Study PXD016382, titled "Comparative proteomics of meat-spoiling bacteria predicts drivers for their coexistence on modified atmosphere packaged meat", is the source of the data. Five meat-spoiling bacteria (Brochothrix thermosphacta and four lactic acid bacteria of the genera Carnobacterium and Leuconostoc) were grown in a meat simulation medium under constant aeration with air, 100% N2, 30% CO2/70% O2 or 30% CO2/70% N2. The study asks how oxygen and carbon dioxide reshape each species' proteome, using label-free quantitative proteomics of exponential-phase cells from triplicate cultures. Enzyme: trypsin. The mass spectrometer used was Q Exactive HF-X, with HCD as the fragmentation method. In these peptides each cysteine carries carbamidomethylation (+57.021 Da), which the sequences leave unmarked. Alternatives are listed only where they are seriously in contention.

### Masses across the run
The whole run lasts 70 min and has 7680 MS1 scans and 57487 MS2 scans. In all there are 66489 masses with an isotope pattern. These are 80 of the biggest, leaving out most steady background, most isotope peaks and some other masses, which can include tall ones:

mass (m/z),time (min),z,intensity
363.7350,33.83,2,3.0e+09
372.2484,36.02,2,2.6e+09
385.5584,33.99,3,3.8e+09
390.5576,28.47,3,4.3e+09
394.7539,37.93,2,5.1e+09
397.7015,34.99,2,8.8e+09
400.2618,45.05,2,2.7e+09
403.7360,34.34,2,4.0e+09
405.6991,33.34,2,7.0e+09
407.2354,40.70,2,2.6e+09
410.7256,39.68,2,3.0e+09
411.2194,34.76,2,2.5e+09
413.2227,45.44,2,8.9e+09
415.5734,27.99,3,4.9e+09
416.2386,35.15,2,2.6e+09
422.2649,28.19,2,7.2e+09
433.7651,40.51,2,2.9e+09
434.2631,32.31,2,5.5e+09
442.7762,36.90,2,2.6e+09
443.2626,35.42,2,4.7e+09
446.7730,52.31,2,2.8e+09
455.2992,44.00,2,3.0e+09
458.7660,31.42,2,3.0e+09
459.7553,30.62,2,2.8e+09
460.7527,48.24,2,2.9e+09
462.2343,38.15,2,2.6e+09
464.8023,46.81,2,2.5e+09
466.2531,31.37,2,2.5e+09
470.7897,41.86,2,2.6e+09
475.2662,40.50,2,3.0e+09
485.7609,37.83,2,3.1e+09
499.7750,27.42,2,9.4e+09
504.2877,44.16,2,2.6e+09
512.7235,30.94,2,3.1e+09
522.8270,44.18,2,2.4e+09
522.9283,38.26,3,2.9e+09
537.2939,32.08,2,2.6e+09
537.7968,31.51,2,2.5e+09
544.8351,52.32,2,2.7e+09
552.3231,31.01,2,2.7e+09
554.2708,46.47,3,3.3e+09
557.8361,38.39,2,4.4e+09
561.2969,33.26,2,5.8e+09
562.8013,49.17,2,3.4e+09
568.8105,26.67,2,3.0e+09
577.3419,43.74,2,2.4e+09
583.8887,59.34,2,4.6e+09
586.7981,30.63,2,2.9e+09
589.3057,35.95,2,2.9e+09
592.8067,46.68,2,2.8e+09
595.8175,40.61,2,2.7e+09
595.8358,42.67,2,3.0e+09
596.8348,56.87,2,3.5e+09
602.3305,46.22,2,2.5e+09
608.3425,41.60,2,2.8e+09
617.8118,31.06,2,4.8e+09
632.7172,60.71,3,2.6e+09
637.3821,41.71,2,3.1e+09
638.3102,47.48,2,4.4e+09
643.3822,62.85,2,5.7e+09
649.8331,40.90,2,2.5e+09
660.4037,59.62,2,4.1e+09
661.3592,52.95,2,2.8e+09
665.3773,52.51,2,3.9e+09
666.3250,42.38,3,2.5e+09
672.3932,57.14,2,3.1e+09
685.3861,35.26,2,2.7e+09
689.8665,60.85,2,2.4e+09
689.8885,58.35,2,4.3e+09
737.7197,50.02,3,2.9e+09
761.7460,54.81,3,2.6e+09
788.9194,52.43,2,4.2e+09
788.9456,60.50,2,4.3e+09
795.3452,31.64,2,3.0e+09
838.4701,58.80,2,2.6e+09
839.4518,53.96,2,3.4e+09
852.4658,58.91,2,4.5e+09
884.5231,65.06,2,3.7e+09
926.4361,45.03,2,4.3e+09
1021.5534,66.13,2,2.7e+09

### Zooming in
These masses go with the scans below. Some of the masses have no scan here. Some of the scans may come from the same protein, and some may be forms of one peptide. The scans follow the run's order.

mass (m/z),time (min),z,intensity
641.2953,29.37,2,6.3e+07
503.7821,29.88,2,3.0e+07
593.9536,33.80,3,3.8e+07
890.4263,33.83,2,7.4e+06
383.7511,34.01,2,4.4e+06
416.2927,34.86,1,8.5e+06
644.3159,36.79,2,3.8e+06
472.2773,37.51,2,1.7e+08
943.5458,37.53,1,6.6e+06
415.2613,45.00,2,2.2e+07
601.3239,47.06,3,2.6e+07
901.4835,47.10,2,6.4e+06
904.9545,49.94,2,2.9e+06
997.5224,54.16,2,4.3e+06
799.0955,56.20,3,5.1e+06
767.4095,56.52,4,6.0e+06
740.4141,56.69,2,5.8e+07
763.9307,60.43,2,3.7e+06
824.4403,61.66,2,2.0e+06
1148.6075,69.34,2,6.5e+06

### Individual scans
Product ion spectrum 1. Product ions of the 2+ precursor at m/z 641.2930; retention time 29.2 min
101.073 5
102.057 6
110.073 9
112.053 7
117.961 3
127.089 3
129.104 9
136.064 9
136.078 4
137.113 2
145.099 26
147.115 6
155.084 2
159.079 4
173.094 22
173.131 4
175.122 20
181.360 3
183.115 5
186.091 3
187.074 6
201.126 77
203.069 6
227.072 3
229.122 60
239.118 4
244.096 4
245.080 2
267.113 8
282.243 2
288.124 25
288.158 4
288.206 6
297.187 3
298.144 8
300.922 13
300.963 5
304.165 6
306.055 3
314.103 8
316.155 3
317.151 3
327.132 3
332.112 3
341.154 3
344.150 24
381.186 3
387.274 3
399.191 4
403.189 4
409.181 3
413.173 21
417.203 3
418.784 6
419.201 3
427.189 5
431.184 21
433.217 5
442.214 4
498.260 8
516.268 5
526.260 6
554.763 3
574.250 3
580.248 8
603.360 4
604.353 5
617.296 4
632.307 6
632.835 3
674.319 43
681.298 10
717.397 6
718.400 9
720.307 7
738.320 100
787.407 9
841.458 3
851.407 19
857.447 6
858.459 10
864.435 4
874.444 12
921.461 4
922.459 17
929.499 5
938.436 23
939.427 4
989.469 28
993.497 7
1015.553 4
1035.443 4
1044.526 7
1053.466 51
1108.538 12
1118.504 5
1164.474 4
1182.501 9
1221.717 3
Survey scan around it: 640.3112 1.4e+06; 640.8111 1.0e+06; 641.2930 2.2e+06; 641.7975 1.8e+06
Fragment assignments: 175.12 = y1+ +R | 304.17 = y2+ +E | 580.25 = y4+ +M(+15.99)E | 681.30 = y5+ +T | 341.15 = y5++ | 738.32 = y6+ +G | 851.41 = y7+ +I | 938.44 = y8+ +S | 1053.47 = y9+ +D | 1182.50 = y10+ +E | 229.12 = b2+ +VE | 344.15 = b3+ +D | 431.18 = b4+ +S | 617.30 = y5-CH4SO+ | 674.32 = y6-CH4SO+ | 720.31 = y6-H2O+ | 787.41 = y7-CH4SO+ | 417.20 = y7-H2O++ | 874.44 = y8-CH4SO+ | 989.47 = y9-CH4SO+ | 413.17 = b4-H2O+ | 526.26 = b5-H2O+ | 201.13 = a2+ | 316.16 = a3+ | 403.19 = a4+ | 159.08 = internal-GT | 203.07 = internal-DS | 227.07 = internal-ED-H2O | 245.08 = internal-ED | 314.10 = internal-EDS-H2O | 332.11 = internal-EDS | 419.20 = internal-IGTM(+15.99) | 102.06 = E immonium
Peptide matches:
* VEDSIGTM(+15.99)EER | 0.99
From: DUF1269 domain-containing protein (BTBSAS_230019, A0A1D2KAT2)
Further peaks fit a co-eluting peptide: TADAGM(+15.99)NSEVIR (2+), giving 173.09 = b2+ | 288.12 = b3+ | 288.21 = y2+ | 387.27 = y3+ | 717.40 = y6+ | 864.44 = y7+ | 921.46 = y8+

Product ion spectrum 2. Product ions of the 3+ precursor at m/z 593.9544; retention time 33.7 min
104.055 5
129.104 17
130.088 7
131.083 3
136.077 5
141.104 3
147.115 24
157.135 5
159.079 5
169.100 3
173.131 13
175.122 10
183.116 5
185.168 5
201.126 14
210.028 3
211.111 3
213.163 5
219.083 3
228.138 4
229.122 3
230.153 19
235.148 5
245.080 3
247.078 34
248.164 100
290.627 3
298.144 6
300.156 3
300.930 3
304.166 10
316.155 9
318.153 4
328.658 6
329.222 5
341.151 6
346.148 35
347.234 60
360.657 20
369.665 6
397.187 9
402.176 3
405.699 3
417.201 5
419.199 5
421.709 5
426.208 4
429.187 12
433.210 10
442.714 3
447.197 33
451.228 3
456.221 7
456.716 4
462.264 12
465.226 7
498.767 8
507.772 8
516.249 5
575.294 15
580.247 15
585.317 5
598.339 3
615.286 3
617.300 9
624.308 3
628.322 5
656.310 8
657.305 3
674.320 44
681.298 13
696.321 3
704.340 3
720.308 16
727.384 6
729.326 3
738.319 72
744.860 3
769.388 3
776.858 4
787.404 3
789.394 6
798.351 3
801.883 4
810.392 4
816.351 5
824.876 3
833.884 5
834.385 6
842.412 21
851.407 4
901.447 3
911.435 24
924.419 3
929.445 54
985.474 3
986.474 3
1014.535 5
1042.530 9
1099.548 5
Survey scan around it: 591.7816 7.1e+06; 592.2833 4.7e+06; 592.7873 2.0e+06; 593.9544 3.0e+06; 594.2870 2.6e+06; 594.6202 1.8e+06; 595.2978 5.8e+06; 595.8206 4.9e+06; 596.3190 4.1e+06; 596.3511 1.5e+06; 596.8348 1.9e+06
Against scan 1, the neutral mass is about 498.27 Da heavier. Shared peaks include that scan's y1+, y2+, y4+, y5+, y5++, y6+ and y7+. Shifted by that mass: that scan's b2+ to 727.38 (b6+ here), b3+ to 842.41 (b7+ here), b4+ to 929.45 (b8+ here).
Fragment assignments: 175.12 = y1+ +R | 304.17 = y2+ +E | 433.21 = y3+ +E | 580.25 = y4+ +M(+15.99) | 290.63 = y4++ | 681.30 = y5+ +T | 341.15 = y5++ | 738.32 = y6+ +G | 369.67 = y6++ | 851.41 = y7+ +I | 426.21 = y7++ | 776.86 = y13++ | 833.88 = y14++ +N | 228.14 = b2+ +LN | 598.34 = b5+ +DRV | 727.38 = b6+ +E | 842.41 = b7+ +D | 421.71 = b7++ | 929.45 = b8+ +S | 465.23 = b8++ | 1042.53 = b9+ +I | 1099.55 = b10+ +G | 674.32 = b12++ +TM(+15.99) | 516.25 = y4-CH4SO+ | 617.30 = y5-CH4SO+ | 720.31 = y6-H2O+ | 360.66 = y6-H2O++ | 787.40 = y7-CH4SO+ | 834.39 = y7-NH3+ | 417.20 = y7-H2O++ | 744.86 = y13-CH4SO++ | 801.88 = y14-CH4SO++ | 824.88 = y14-H2O++ | 211.11 = b2-NH3+ | 911.44 = b8-H2O+ | 456.22 = b8-H2O++ | 456.72 = b8-NH3++ | 901.45 = a8+ | 1014.54 = a9+ | 298.14 = internal-DSI-H2O | 316.16 = internal-DSI | 419.20 = internal-IGTM(+15.99) | 104.06 = M immonium
Peptide matches:
* LNDRVEDSIGTM(+15.99)EER | 0.99
From: DUF1269 domain-containing protein (BTBSAS_230019, A0A1D2KAT2)

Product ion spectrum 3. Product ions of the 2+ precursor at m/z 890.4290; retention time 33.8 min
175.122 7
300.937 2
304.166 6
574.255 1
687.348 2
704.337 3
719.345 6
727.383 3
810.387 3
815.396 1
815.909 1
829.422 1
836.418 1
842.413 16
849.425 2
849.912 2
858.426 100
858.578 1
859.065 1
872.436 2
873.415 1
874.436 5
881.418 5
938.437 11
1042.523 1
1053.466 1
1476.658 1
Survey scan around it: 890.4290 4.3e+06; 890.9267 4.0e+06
The same neutral mass as scan 2, in a different charge state and at about the same time. Shared peaks include that scan's b6+, b7+, b9+, y1+ and y2+.
Fragment assignments: 175.12 = y1+ +R | 304.17 = y2+ +E | 938.44 = y8+ | 1053.47 = y9+ +D | 719.35 = y12++ +RVE | 727.38 = b6+ | 842.41 = b7+ +D | 1042.52 = b9+ +SI | 874.44 = y8-CH4SO+ | 687.35 = y12-CH4SO++ | 858.43 = prec-CH4SO++ | 881.42 = prec-H2O++
Peptide matches:
* LNDRVEDSIGTM(+15.99)EER | 0.90
From: DUF1269 domain-containing protein (BTBSAS_230019, A0A1D2KAT2)

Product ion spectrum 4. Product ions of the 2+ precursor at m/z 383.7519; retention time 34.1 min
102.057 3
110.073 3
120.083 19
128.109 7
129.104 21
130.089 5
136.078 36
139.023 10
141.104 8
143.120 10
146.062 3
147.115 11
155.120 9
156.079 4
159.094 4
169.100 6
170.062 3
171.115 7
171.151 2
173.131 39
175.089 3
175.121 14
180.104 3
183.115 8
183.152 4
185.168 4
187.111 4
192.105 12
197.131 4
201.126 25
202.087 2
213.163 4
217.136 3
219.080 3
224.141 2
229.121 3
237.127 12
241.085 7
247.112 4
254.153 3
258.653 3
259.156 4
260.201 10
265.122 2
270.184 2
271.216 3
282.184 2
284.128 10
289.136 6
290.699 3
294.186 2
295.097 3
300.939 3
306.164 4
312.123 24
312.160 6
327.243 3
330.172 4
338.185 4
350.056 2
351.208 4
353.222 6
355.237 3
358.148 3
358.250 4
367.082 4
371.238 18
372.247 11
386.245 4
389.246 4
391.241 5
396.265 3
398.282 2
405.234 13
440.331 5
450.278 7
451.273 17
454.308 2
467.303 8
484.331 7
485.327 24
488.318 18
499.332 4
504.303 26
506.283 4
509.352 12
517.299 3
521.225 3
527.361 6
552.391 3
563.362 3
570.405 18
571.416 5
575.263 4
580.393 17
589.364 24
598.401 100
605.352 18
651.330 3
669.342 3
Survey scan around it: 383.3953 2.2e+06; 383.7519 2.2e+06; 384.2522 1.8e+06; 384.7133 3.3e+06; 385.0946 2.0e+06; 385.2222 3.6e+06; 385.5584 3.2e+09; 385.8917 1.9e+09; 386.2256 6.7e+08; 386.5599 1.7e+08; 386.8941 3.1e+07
Fragment assignments: -
Peptide matches: unassigned

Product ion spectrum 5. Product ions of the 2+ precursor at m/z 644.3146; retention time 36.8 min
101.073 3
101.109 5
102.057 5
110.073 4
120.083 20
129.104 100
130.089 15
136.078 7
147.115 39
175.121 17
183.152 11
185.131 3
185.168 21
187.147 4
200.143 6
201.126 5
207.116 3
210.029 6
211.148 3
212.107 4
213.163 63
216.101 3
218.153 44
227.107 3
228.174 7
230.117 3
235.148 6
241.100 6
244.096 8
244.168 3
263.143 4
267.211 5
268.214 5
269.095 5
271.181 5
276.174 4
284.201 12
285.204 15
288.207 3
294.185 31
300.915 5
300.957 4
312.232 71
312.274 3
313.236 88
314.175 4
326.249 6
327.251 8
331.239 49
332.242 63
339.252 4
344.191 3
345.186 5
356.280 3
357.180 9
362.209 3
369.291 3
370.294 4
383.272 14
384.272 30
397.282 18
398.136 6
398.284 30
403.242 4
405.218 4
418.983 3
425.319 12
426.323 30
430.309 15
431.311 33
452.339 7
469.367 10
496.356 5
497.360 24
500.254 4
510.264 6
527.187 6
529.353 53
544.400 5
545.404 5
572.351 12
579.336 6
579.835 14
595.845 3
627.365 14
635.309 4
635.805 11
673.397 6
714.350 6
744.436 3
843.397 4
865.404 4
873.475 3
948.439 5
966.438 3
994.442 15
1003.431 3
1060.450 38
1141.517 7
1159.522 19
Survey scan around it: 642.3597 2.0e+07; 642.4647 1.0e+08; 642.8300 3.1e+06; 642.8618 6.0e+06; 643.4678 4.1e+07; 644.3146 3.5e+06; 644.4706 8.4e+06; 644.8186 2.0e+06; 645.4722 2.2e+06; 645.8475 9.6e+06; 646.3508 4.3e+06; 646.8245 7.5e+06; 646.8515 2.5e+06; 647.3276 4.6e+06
Fragment assignments: 147.12 = y1+ +K | 294.19 = y2+ +F | 510.26 = y4+ +SE | 714.35 = y6+ +GF | 843.40 = y7+ +E | 1003.43 = y8+ +C | 1060.45 = y9+ +G | 1159.52 = y10+ +V | 228.17 = b2+ +KV | 865.40 = b8+ | 994.44 = b9+ +E | 1141.52 = b10+ +F | 129.10 = y1-H2O+ | 130.09 = y1-NH3+ | 276.17 = y2-H2O+ | 405.22 = y3-H2O+ | 211.15 = b2-NH3+ | 101.11 = a1+ | 635.31 = prec-H2O++ | 635.81 = prec-NH3++ | 102.06 = E immonium | 120.08 = F immonium
Peptide matches:
* KVGCEGFSEFK | 0.99
From: Putative HTH-type transcriptional regulator (BTBSAS_160007, A0A2X0Q182)

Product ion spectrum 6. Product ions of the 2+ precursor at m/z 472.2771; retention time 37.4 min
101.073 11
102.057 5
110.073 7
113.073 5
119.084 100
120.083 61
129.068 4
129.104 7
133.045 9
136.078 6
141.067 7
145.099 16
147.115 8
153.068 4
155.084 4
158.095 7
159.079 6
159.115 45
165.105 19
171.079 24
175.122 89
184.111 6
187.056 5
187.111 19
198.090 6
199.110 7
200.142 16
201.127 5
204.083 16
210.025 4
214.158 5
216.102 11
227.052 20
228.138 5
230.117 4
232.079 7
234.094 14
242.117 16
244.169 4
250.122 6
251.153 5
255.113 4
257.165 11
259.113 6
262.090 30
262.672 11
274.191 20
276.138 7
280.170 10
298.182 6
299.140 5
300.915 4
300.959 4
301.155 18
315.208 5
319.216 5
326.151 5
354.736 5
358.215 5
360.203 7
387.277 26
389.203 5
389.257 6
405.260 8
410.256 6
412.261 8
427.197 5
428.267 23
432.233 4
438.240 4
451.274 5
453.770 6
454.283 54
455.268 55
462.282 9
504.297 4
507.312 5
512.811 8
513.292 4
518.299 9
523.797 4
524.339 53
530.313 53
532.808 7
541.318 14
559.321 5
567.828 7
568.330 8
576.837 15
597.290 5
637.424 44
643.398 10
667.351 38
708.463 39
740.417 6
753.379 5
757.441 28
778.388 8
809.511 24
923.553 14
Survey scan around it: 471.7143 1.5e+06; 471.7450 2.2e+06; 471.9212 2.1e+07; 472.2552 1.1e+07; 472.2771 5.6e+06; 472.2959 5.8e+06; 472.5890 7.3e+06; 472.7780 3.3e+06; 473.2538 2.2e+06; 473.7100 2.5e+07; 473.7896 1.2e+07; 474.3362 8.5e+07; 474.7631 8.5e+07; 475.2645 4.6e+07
Fragment assignments: 175.12 = y1+ +R | 360.20 = y3+ +AN | 530.31 = y5+ +GI | 643.40 = y6+ +I | 757.44 = y7+ +N | 187.11 = b2+ +SV | 301.16 = b3+ +N | 158.10 = y1-NH3+ | 740.42 = y7-NH3+ | 159.12 = a2+
Peptide matches:
* SVNIGIANR | 0.95
From: ATP synthase subunit delta (atpH, A0A1D2JXZ1)

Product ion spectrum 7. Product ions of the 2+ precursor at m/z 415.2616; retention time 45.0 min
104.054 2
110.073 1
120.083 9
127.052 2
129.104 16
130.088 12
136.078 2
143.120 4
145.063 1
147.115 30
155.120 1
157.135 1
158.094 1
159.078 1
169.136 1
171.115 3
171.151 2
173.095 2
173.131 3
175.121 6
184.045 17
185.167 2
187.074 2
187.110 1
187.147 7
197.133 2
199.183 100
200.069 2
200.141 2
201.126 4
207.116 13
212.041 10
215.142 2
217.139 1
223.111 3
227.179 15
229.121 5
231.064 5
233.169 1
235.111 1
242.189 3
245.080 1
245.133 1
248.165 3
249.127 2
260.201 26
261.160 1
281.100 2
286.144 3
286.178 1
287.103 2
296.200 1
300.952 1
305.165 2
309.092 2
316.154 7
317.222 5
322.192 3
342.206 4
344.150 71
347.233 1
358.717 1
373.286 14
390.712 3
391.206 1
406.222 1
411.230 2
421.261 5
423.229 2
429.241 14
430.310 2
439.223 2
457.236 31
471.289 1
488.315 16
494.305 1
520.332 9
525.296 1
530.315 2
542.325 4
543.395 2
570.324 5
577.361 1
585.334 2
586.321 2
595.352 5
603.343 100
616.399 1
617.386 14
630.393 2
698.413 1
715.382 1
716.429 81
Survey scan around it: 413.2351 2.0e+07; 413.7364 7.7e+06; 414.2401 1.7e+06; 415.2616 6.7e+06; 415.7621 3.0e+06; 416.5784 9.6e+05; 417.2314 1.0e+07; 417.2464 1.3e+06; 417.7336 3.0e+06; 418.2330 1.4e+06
Fragment assignments: 147.12 = y1+ +K | 260.20 = y2+ +I | 373.29 = y3+ +L | 488.32 = y4+ +D | 603.34 = y5+ +D | 716.43 = y6+ +I | 358.72 = y6++ | 227.18 = b2+ +II | 342.21 = b3+ +D | 457.24 = b4+ +D | 570.32 = b5+ +L | 129.10 = y1-H2O+ | 130.09 = y1-NH3+ | 242.19 = y2-H2O+ | 471.29 = y4-NH3+ | 585.33 = y5-H2O+ | 586.32 = y5-NH3+ | 698.41 = y6-H2O+ | 439.22 = b4-H2O+ | 199.18 = a2+ | 429.24 = a4+ | 542.33 = a5+ | 201.13 = internal-ID-CO | 229.12 = internal-ID | 231.06 = internal-DD | 344.15 = internal-IDD
Peptide matches:
* IIDDLIK | 0.99
From: TetR/AcrR family transcriptional regulator (CNY62_04885, A0A1D2KM50)

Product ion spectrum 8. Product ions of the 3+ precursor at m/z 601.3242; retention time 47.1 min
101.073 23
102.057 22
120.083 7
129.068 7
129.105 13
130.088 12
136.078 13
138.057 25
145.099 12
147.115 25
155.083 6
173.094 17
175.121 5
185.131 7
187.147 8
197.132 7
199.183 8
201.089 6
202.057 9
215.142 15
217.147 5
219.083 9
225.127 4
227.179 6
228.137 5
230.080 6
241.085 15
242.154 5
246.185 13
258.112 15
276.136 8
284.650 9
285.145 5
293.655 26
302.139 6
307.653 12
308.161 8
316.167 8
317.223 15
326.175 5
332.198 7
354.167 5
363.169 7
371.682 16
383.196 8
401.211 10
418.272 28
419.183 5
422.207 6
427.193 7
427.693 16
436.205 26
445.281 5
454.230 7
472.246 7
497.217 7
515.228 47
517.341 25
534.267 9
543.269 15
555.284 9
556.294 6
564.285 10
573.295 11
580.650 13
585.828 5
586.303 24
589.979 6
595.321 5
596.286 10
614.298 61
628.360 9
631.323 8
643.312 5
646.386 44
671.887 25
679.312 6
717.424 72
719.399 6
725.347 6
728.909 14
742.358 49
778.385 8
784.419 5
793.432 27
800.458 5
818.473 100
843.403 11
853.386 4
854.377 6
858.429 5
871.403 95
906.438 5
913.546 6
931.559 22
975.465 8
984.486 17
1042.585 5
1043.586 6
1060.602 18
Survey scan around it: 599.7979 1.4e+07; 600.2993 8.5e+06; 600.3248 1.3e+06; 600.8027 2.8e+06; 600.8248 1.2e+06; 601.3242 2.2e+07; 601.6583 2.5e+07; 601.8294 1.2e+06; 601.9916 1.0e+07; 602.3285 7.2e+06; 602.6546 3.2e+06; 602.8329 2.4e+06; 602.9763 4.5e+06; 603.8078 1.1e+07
Fragment assignments: 147.12 = y1+ +K | 246.19 = y2+ +V | 317.22 = y3+ +A | 418.27 = y4+ +T | 517.34 = y5+ +V | 646.39 = y6+ +E | 717.42 = y7+ +A | 818.47 = y8+ +T | 931.56 = y9+ +L | 1060.60 = y10+ +E | 515.23 = b4+ | 614.30 = b5+ +V | 307.65 = b5++ | 742.36 = b6+ +Q | 371.68 = b6++ | 871.40 = b7+ +E | 436.21 = b7++ | 984.49 = b8+ +L | 543.27 = b9++ +T | 643.31 = b11++ +AE | 129.11 = y1-H2O+ | 130.09 = y1-NH3+ | 800.46 = y8-H2O+ | 913.55 = y9-H2O+ | 1042.59 = y10-H2O+ | 1043.59 = y10-NH3+ | 585.83 = y11-H2O++ | 497.22 = b4-H2O+ | 596.29 = b5-H2O+ | 363.17 = b6-NH3++ | 853.39 = b7-H2O+ | 854.38 = b7-NH3+ | 427.69 = b7-NH3++ | 534.27 = b9-H2O++ | 102.06 = a1+ | 586.30 = a5+ | 843.40 = a7+ | 595.32 = prec-H2O+++ | 145.10 = internal-TA-CO | 155.08 = internal-TA-H2O | 173.09 = internal-TA | 187.15 = internal-LT-CO | 197.13 = internal-LT-H2O | 201.09 = internal-AE | 215.14 = internal-LT | 228.14 = internal-VQ | 230.08 = internal-DN | 258.11 = internal-QE | 302.14 = internal-TAE | 401.21 = internal-TAEV | 472.25 = internal-QELT | 101.07 = Q immonium
Peptide matches:
* ERDNVQELTAEVTAVK | 0.99
From: ATP synthase subunit delta (atpH, A0A1D2JXZ1)

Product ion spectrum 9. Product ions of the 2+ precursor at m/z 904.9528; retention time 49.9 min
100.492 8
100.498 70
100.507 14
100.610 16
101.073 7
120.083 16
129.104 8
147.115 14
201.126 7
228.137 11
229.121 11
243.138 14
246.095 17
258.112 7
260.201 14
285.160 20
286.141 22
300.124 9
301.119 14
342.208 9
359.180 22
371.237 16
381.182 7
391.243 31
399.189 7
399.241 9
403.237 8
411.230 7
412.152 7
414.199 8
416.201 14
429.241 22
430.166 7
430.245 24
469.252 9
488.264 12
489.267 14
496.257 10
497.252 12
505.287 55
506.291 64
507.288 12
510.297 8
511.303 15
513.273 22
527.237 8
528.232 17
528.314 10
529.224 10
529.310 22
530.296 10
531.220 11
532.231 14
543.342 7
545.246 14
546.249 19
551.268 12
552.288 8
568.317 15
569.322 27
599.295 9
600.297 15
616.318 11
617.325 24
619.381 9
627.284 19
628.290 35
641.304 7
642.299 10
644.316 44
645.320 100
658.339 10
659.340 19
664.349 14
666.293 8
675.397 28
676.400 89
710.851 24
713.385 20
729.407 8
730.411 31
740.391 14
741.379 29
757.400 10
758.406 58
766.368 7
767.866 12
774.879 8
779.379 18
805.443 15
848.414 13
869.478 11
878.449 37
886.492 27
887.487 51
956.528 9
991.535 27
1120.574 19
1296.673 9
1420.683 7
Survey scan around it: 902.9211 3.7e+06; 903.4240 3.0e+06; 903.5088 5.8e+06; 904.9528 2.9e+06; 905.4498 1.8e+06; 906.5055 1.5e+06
Fragment assignments: -
Peptide matches: no confident match

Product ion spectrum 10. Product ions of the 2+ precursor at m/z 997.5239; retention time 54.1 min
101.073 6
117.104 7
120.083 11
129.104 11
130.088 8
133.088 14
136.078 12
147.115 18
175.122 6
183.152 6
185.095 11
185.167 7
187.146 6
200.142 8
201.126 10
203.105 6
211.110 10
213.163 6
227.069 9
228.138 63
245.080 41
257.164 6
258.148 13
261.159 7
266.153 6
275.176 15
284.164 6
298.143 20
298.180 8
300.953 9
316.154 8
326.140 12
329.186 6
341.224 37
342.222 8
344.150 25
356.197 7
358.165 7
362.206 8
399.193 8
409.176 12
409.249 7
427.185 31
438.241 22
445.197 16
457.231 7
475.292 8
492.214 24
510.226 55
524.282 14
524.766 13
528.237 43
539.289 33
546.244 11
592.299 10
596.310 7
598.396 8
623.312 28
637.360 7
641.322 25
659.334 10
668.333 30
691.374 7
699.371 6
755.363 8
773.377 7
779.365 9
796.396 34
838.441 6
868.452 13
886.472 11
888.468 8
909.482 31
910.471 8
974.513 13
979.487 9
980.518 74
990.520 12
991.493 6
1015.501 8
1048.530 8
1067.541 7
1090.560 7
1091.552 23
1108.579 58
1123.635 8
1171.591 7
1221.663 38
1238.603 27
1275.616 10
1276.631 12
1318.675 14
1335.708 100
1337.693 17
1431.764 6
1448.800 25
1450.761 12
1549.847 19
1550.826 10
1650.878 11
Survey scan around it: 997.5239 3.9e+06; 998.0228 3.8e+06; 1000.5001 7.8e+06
Fragment assignments: 147.12 = y1+ +K | 275.18 = y2+ +Q | 438.24 = y3+ +Y | 539.29 = y4+ +T | 668.33 = y5+ +E | 796.40 = y6+ +Q | 909.48 = y7+ +L | 980.52 = y8+ +A | 1108.58 = y9+ +Q | 1221.66 = y10+ +L | 1335.71 = y11+ +N | 1448.80 = y12+ +I | 1549.85 = y13+ +T | 1650.88 = y14+ +T | 245.08 = b2+ +ED | 344.15 = b3+ +V | 445.20 = b4+ +T | 546.24 = b5+ +T | 659.33 = b6+ +I | 773.38 = b7+ +N | 886.47 = b8+ +L | 129.10 = y1-H2O+ | 130.09 = y1-NH3+ | 257.16 = y2-H2O+ | 258.15 = y2-NH3+ | 779.37 = y6-NH3+ | 1090.56 = y9-H2O+ | 1091.55 = y9-NH3+ | 1318.68 = y11-NH3+ | 1431.76 = y12-NH3+ | 227.07 = b2-H2O+ | 326.14 = b3-H2O+ | 427.19 = b4-H2O+ | 528.24 = b5-H2O+ | 641.32 = b6-H2O+ | 755.36 = b7-H2O+ | 868.45 = b8-H2O+ | 316.15 = a3+ | 185.10 = internal-TT-H2O | 200.14 = internal-IN-CO | 201.13 = internal-VT | 203.11 = internal-TT | 228.14 = internal-IN | 329.19 = internal-TIN | 341.22 = internal-INL | 356.20 = internal-NLQ | 101.07 = Q immonium | 136.08 = Y immonium
Peptide matches:
* EDVTTINLQALQETYQK | 0.99
From: Insulinase family protein (BTBSAS_30147, A0A1D2LKA1)

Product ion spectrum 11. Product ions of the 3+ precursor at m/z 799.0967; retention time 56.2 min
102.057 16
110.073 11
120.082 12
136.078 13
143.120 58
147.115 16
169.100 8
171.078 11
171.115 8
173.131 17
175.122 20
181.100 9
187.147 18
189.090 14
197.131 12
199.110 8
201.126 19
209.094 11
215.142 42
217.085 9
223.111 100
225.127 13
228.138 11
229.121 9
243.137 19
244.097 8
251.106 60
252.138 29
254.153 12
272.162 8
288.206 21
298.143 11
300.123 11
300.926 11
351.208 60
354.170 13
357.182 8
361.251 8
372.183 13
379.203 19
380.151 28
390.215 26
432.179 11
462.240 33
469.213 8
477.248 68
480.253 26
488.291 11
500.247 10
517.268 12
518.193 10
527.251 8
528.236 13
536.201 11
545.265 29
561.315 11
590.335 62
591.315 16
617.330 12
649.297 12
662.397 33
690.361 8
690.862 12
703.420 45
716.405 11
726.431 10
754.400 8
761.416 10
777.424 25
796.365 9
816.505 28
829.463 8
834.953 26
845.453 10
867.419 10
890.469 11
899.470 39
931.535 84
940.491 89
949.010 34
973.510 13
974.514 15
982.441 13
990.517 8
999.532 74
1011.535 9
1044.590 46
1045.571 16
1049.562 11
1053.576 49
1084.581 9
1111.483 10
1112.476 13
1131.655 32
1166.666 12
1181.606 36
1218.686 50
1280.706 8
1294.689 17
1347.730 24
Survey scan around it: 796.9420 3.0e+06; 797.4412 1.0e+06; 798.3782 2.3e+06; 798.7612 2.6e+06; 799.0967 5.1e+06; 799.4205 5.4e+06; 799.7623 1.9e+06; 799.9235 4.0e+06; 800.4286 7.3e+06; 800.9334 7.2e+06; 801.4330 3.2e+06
Fragment assignments: 175.12 = y1+ +R | 288.21 = y2+ +L | 488.29 = y4+ +AE | 617.33 = y5+ +E | 716.41 = y6+ +V | 845.45 = y7+ +E | 973.51 = y8+ +Q | 1181.61 = y10+ +HA | 591.32 = y10++ | 1294.69 = y11+ +L | 761.42 = y13++ +QV | 834.95 = y14++ +F | 899.47 = y15++ +E | 949.01 = y16++ +V | 999.53 = y17++ +T | 1084.58 = y19++ +AV | 298.14 = b3+ +EPA | 890.47 = y15-H2O++ | 940.49 = y16-NH3++ | 990.52 = y17-H2O++ | 209.09 = b2-H2O+ | 379.20 = b4-H2O+ | 480.25 = b5-H2O+ | 102.06 = a1+ | 199.11 = a2+ | 254.15 = internal-AVT-H2O | 272.16 = internal-AVT | 357.18 = internal-QEV | 110.07 = H immonium | 120.08 = F immonium | 974.51 = y8+ iso1
Peptide matches:
* EPAVTVEFQVLHAQEVEAELR via the M+1 peak | 0.99
From: DUF1269 domain-containing protein (BTBSAS_230019, A0A1D2KAT2)

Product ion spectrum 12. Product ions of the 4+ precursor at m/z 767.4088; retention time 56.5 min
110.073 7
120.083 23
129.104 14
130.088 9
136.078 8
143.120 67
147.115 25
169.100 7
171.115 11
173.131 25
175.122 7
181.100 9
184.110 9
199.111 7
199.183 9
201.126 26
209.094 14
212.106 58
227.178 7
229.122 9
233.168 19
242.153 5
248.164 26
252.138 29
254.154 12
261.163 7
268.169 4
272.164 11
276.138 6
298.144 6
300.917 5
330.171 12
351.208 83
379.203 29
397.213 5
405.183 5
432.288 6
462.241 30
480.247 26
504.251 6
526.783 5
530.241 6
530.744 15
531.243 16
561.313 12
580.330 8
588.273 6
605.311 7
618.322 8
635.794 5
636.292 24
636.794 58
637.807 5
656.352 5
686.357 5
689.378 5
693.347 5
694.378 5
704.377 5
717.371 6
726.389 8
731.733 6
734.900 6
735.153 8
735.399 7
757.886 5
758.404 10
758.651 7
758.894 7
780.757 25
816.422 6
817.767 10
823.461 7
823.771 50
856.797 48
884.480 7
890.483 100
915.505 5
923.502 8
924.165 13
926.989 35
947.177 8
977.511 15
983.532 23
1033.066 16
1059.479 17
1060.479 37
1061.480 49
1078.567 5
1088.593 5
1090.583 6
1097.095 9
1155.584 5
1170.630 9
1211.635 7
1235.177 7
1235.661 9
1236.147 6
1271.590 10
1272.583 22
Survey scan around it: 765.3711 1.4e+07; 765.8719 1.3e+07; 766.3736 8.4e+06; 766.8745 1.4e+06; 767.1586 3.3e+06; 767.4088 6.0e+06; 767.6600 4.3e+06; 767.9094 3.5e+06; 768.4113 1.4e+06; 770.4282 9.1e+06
Fragment assignments: 147.12 = y1+ +K | 248.16 = y2+ +T | 432.29 = y4+ +AI | 580.33 = y10++ | 926.99 = y16++ | 618.32 = y16+++ | 983.53 = y17++ +L | 1033.07 = y18++ +V | 1097.10 = y19++ +Q | 731.73 = y19+++ | 1170.63 = y20++ +F | 780.76 = y20+++ | 823.77 = y21+++ +E | 856.80 = y22+++ +V | 890.48 = y23+++ +T | 923.50 = y24+++ +V | 947.18 = y25+++ +A | 734.90 = y26++++ +P | 298.14 = b3+ +EPA | 397.21 = b4+ +V | 129.10 = y1-H2O+ | 130.09 = y1-NH3+ | 272.16 = y5-H2O++ | 209.09 = b2-H2O+ | 379.20 = b4-H2O+ | 480.25 = b5-H2O+ | 199.11 = a2+ | 268.17 = internal-PAV | 330.17 = internal-TVE | 405.18 = internal-EFQ | 504.25 = internal-VEFQ | 110.07 = H immonium | 120.08 = F immonium | 735.15 = y26++++ iso1 | 735.40 = y26++++ iso2
Peptide matches:
* EPAVTVEFQVLHAQEVEAELREEAITK via the M+1 peak | 0.98
From: DUF1269 domain-containing protein (BTBSAS_230019, A0A1D2KAT2)

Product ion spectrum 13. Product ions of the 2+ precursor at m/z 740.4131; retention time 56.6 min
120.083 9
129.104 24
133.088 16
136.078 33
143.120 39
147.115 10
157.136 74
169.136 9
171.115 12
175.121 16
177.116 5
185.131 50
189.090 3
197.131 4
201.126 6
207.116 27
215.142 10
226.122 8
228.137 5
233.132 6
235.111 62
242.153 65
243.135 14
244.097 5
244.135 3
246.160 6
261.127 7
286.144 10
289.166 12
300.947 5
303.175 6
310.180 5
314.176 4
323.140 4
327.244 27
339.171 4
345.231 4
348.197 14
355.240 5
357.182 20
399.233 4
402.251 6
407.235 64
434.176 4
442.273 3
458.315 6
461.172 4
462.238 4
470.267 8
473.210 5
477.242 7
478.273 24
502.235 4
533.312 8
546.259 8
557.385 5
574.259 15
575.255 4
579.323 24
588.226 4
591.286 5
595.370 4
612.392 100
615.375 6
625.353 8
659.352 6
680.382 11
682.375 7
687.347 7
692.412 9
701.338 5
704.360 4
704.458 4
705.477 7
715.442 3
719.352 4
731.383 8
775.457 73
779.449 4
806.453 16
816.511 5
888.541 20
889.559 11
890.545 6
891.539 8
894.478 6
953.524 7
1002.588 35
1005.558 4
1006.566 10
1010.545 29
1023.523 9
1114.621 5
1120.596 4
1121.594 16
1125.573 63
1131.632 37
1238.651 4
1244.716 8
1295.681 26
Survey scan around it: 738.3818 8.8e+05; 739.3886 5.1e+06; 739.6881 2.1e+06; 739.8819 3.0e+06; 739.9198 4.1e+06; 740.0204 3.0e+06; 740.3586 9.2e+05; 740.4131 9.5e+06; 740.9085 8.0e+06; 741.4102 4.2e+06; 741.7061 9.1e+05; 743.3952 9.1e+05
Fragment assignments: 147.12 = y1+ +K | 310.18 = y2+ +Y | 407.24 = y3+ +P | 478.27 = y4+ +A | 579.32 = y5+ +T | 692.41 = y6+ +I | 806.45 = y7+ +N | 953.52 = y8+ +F | 1010.55 = y9+ +G | 1125.57 = y10+ +D | 1238.65 = y11+ +I | 1295.68 = y12+ +G | 185.13 = b2+ +AL | 242.15 = b3+ +G | 355.24 = b4+ +I | 470.27 = b5+ +D | 129.10 = y1-H2O+ | 157.14 = a2+ | 327.24 = a4+ | 442.27 = a5+ | 286.14 = internal-GID | 399.23 = internal-LGID | 434.18 = internal-DGFN | 120.08 = F immonium | 136.08 = Y immonium
Peptide matches:
* ALGIDGFNITAPYK | 0.90
From: Shikimate dehydrogenase (NADP(+)) (aroE, A0A1D2LAQ0)
Further peaks fit a co-eluting peptide: DNKDDWFVLVAR (2+), giving 175.12 = y1+ | 246.16 = y2+ | 345.23 = y3+ | 458.32 = y4+ | 557.39 = y5+ | 704.46 = y6+ | 1120.60 = y9+

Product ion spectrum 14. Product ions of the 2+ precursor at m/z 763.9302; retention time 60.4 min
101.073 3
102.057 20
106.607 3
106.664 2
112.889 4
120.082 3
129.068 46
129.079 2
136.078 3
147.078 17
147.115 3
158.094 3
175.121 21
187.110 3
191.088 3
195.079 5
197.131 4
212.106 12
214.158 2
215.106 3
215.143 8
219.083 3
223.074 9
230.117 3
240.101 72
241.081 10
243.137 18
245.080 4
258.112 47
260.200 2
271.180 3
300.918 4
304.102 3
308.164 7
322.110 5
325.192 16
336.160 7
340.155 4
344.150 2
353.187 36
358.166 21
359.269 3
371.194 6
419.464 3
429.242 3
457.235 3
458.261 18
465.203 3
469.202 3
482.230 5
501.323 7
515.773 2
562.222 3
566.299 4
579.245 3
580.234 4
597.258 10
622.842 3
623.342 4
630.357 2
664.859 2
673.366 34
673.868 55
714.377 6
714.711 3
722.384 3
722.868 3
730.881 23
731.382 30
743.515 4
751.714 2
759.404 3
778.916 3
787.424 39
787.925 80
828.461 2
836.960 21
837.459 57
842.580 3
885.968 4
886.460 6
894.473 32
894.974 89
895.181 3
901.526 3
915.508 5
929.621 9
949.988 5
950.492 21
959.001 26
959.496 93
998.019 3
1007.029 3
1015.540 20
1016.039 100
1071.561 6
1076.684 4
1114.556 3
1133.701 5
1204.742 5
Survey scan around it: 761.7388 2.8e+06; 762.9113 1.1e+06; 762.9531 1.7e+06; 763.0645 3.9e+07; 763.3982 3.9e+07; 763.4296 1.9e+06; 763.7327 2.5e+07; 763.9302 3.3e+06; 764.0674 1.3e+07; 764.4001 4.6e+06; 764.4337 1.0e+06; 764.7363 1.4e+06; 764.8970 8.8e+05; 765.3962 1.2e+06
Fragment assignments: 147.12 = y1+ +K | 260.20 = y2+ +L | 359.27 = y3+ +V | 743.52 = y7+ | 842.58 = y8+ +V | 929.62 = y9+ +S | 1076.68 = y10+ +F | 1133.70 = y11+ +G | 1204.74 = y12+ +A | 322.11 = b3+ +SSM(+15.99) | 258.11 = b3-CH4SO+ | 304.10 = b3-H2O+ | 147.08 = a2+ | 120.08 = F immonium
Peptide matches:
* SSM(+15.99)AGFSVLTAVVLK via the M+1 peak | 0.60
* something unlisted | 0.40
From: DUF1269 domain-containing protein (BTBSAS_230019, A0A1D2KAT2), if the peptide is right

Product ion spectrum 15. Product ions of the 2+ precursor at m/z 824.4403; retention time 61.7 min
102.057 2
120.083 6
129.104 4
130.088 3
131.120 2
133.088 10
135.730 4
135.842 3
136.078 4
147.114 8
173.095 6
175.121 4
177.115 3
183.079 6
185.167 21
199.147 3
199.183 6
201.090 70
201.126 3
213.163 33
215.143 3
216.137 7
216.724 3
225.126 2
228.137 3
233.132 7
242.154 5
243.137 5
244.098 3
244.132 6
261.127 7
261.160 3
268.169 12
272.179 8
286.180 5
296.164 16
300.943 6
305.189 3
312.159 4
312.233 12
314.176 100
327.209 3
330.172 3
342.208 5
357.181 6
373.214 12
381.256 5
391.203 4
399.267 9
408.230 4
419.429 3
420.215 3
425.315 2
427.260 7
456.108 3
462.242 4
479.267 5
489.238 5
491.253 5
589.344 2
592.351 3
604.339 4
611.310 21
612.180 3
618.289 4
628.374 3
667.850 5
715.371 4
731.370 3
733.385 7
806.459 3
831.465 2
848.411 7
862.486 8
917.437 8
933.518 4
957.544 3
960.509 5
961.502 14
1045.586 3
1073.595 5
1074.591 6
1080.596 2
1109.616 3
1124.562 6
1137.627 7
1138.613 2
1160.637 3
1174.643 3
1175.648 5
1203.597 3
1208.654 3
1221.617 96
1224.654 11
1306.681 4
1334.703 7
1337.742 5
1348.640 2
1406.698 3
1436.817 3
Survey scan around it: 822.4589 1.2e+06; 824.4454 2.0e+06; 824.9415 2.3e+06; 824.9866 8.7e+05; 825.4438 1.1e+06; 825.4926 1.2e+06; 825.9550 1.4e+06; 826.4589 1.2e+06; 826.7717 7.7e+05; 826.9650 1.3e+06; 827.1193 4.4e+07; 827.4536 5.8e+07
Fragment assignments: 147.11 = y1+ +K | 305.19 = y3+ +SA | 420.22 = y4+ +D | 491.25 = y5+ +A | 604.34 = y6+ +L | 733.39 = y7+ +E | 848.41 = y8+ +D | 961.50 = y9+ +L | 1124.56 = y10+ +Y | 1221.62 = y11+ +P | 611.31 = y11++ | 1334.70 = y12+ +I | 667.85 = y12++ | 201.09 = b2+ +EA | 314.18 = b3+ +I | 427.26 = b4+ +I | 129.10 = y1-H2O+ | 130.09 = y1-NH3+ | 201.13 = y2-NH3+ | 715.37 = y7-H2O+ | 1203.60 = y11-H2O+ | 183.08 = b2-H2O+ | 296.16 = b3-H2O+ | 102.06 = a1+ | 173.10 = a2+ | 286.18 = a3+ | 399.27 = a4+ | 215.14 = internal-EL-CO | 225.13 = internal-EL-H2O | 233.13 = internal-PY-CO | 243.14 = internal-EL | 261.13 = internal-PY | 489.24 = internal-PYLD | 618.29 = internal-PYLDE | 731.37 = internal-PYLDEL | 136.08 = Y immonium
Peptide matches:
* EAIIPYLDELADSAK | 0.99
From: Shikimate dehydrogenase (NADP(+)) (aroE, A0A1D2LAQ0)
Further peaks fit a co-eluting peptide: IVVLSGFAGNVLAFNK (2+), giving 213.16 = b2+ | 261.16 = y2+ | 312.23 = b3+ | 408.23 = y3+ | 425.32 = b4+ | 479.27 = y4+ | 592.35 = y5+ | 862.49 = y8+ | 1080.60 = y10+ | 1137.63 = y11+ | 1224.65 = y12+ | 1337.74 = y13+ | 1436.82 = y14+

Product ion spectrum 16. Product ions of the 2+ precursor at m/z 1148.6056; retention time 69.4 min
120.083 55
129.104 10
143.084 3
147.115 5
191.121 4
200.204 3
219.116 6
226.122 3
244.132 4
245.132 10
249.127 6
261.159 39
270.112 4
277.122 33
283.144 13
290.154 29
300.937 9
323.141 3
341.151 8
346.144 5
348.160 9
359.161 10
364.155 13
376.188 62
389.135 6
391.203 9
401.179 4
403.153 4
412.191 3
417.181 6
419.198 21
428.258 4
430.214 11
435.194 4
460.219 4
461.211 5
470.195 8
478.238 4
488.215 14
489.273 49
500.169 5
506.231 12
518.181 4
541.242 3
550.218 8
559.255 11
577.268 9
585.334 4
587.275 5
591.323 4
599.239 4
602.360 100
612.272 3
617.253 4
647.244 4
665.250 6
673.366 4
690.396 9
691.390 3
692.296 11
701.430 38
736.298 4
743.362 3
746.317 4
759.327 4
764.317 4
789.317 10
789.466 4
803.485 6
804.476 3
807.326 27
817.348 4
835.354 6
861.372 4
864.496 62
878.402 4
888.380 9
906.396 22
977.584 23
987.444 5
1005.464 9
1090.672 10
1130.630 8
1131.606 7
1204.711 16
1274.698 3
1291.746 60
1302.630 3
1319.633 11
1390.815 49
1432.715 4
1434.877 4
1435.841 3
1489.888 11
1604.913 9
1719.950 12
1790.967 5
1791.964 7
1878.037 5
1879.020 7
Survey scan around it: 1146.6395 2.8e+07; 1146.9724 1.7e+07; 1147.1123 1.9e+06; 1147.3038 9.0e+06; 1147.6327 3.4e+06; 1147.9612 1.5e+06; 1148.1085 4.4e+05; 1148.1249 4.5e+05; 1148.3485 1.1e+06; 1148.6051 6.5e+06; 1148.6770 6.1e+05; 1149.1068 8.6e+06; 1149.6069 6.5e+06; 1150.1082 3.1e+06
Fragment assignments: 147.12 = y1+ +K | 261.16 = y2+ +N | 376.19 = y3+ +D | 489.27 = y4+ +I | 602.36 = y5+ +L | 701.43 = y6+ +V | 864.50 = y7+ +Y | 977.58 = y8+ +I | 1090.67 = y9+ +L | 1204.71 = y10+ +N | 1291.75 = y11+ +S | 1390.82 = y12+ +V | 1489.89 = y13+ +V | 1604.91 = y14+ +D | 1719.95 = y15+ +D | 1790.97 = y16+ +A | 143.08 = b2+ +AA | 290.15 = b3+ +F | 419.20 = b4+ +E | 506.23 = b5+ +S | 577.27 = b6+ +A | 692.30 = b7+ +D | 807.33 = b8+ +D | 906.40 = b9+ +V | 1005.46 = b10+ +V | 1319.63 = b13+ +SNL | 1432.72 = b14+ +I | 129.10 = y1-H2O+ | 244.13 = y2-NH3+ | 359.16 = y3-NH3+ | 585.33 = y5-NH3+ | 559.26 = b6-H2O+ | 789.32 = b8-H2O+ | 888.38 = b9-H2O+ | 391.20 = a4+ | 478.24 = a5+ | 878.40 = a9+ | 191.12 = internal-AF-CO | 219.12 = internal-AF | 249.13 = internal-FE-CO | 277.12 = internal-FE | 346.14 = internal-FES-H2O | 348.16 = internal-AFE | 364.16 = internal-FES | 389.14 = internal-SADD | 403.15 = internal-ESAD | 428.26 = internal-SNLI | 435.19 = internal-AFES | 120.08 = F immonium | 1791.96 = y16+ iso1
Peptide matches:
* AAFESADDVVSNLIYVLIDNK | 0.99
From: ATP synthase subunit delta (atpH, A0A1D2JXZ1)

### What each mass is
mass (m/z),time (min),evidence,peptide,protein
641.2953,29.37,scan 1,VEDSIGTM(+15.99)EER,DUF1269 domain-containing protein (A0A1D2KAT2)
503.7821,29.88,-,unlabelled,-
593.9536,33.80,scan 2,LNDRVEDSIGTM(+15.99)EER,DUF1269 domain-containing protein (A0A1D2KAT2)
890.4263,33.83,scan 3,LNDRVEDSIGTM(+15.99)EER,DUF1269 domain-containing protein (A0A1D2KAT2)
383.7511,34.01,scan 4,unlabelled,-
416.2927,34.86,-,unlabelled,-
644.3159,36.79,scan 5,KVGCEGFSEFK,Putative HTH-type transcriptional regulator (A0A2X0Q182)
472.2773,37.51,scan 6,SVNIGIANR,atpH
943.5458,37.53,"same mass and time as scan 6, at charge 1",SVNIGIANR,atpH
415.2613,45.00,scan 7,IIDDLIK,TetR/AcrR family transcriptional regulator (A0A1D2KM50)
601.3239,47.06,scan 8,ERDNVQELTAEVTAVK,atpH
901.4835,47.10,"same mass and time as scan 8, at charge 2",ERDNVQELTAEVTAVK,atpH
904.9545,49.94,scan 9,unlabelled,-
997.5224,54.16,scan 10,EDVTTINLQALQETYQK,Insulinase family protein (A0A1D2LKA1)
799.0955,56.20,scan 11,EPAVTVEFQVLHAQEVEAELR via the M+1 peak,DUF1269 domain-containing protein (A0A1D2KAT2)
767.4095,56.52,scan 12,EPAVTVEFQVLHAQEVEAELREEAITK via the M+1 peak,DUF1269 domain-containing protein (A0A1D2KAT2)
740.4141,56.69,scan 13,ALGIDGFNITAPYK,aroE
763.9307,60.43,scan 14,SSM(+15.99)AGFSVLTAVVLK via the M+1 peak (uncertain),"DUF1269 domain-containing protein (A0A1D2KAT2), if the peptide is right"
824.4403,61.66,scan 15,EAIIPYLDELADSAK,aroE
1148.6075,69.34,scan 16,AAFESADDVVSNLIYVLIDNK,atpH

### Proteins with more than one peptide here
- Scans 1, 2, 3, 11 and 12: 4 peptides of DUF1269 domain-containing protein (BTBSAS_230019, A0A1D2KAT2). These scans cover residues 140-166 and 175-189 of its 196 residues. Scan 14 may belong here too.
- Scans 6, 8 and 16: 3 peptides of ATP synthase subunit delta (atpH, A0A1D2JXZ1). These scans cover residues 2-10, 21-36 and 65-85 of its 180 residues.
- Scans 13 and 15: 2 peptides of Shikimate dehydrogenase (NADP(+)) (aroE, A0A1D2LAQ0). These scans cover residues 53-81 of its 273 residues.